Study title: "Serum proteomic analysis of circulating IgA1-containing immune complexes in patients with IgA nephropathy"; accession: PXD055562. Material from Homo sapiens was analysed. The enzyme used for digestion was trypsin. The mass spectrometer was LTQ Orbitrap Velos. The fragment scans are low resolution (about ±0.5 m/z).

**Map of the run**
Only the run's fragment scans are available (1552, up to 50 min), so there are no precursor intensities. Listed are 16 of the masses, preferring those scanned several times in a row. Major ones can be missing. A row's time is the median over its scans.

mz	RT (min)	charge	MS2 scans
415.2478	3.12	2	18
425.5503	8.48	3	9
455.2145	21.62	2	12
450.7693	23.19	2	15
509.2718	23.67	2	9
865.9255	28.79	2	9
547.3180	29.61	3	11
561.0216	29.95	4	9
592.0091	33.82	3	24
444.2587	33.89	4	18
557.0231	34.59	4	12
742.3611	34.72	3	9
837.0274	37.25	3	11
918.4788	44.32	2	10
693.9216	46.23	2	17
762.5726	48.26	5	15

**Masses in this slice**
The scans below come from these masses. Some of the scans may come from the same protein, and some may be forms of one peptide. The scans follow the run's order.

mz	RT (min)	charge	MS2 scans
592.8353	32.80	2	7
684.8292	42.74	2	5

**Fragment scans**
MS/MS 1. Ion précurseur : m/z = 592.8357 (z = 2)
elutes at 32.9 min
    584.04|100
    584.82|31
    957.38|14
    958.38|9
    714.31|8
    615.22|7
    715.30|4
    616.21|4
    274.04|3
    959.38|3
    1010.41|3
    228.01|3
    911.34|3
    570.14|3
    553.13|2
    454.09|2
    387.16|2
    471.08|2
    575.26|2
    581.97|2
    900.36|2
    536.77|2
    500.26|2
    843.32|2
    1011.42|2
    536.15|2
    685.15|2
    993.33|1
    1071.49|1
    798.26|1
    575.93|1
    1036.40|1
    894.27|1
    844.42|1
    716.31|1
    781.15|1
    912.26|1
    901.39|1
Match: not identified

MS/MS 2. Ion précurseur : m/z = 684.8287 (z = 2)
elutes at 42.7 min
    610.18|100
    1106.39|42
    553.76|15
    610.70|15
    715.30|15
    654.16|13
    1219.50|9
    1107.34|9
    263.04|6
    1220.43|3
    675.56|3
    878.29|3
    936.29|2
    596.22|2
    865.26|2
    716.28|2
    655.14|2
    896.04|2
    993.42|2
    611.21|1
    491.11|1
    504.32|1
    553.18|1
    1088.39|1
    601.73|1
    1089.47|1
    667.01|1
Match: M(+15.99)DGIRWHYFK (90%)
Peak annotations:
ion	m/z
y6	936.29
y8 +GI	1106.39
y8^2+	553.76
b2 +M(+15.99)D	263.04
precursor-H2O^2+	675.56
y8 isotope	1107.34

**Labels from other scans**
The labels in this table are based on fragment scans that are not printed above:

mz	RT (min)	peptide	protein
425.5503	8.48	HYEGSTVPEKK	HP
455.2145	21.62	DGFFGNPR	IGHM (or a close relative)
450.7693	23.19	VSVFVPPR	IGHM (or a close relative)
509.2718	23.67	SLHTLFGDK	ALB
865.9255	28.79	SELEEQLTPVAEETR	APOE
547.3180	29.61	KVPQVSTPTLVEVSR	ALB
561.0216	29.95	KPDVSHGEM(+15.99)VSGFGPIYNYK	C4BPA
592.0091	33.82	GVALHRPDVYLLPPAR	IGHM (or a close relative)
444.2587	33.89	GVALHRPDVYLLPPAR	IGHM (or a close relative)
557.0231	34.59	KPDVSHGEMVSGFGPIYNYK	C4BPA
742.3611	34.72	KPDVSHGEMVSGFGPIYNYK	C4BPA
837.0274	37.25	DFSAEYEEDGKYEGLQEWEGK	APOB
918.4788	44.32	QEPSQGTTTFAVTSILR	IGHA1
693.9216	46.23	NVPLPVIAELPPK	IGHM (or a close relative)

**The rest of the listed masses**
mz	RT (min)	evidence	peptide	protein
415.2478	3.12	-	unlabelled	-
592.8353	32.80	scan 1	unlabelled	-
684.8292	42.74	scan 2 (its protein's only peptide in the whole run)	M(+15.99)DGIRWHYFK	ANGPT4 (rests on one peptide)
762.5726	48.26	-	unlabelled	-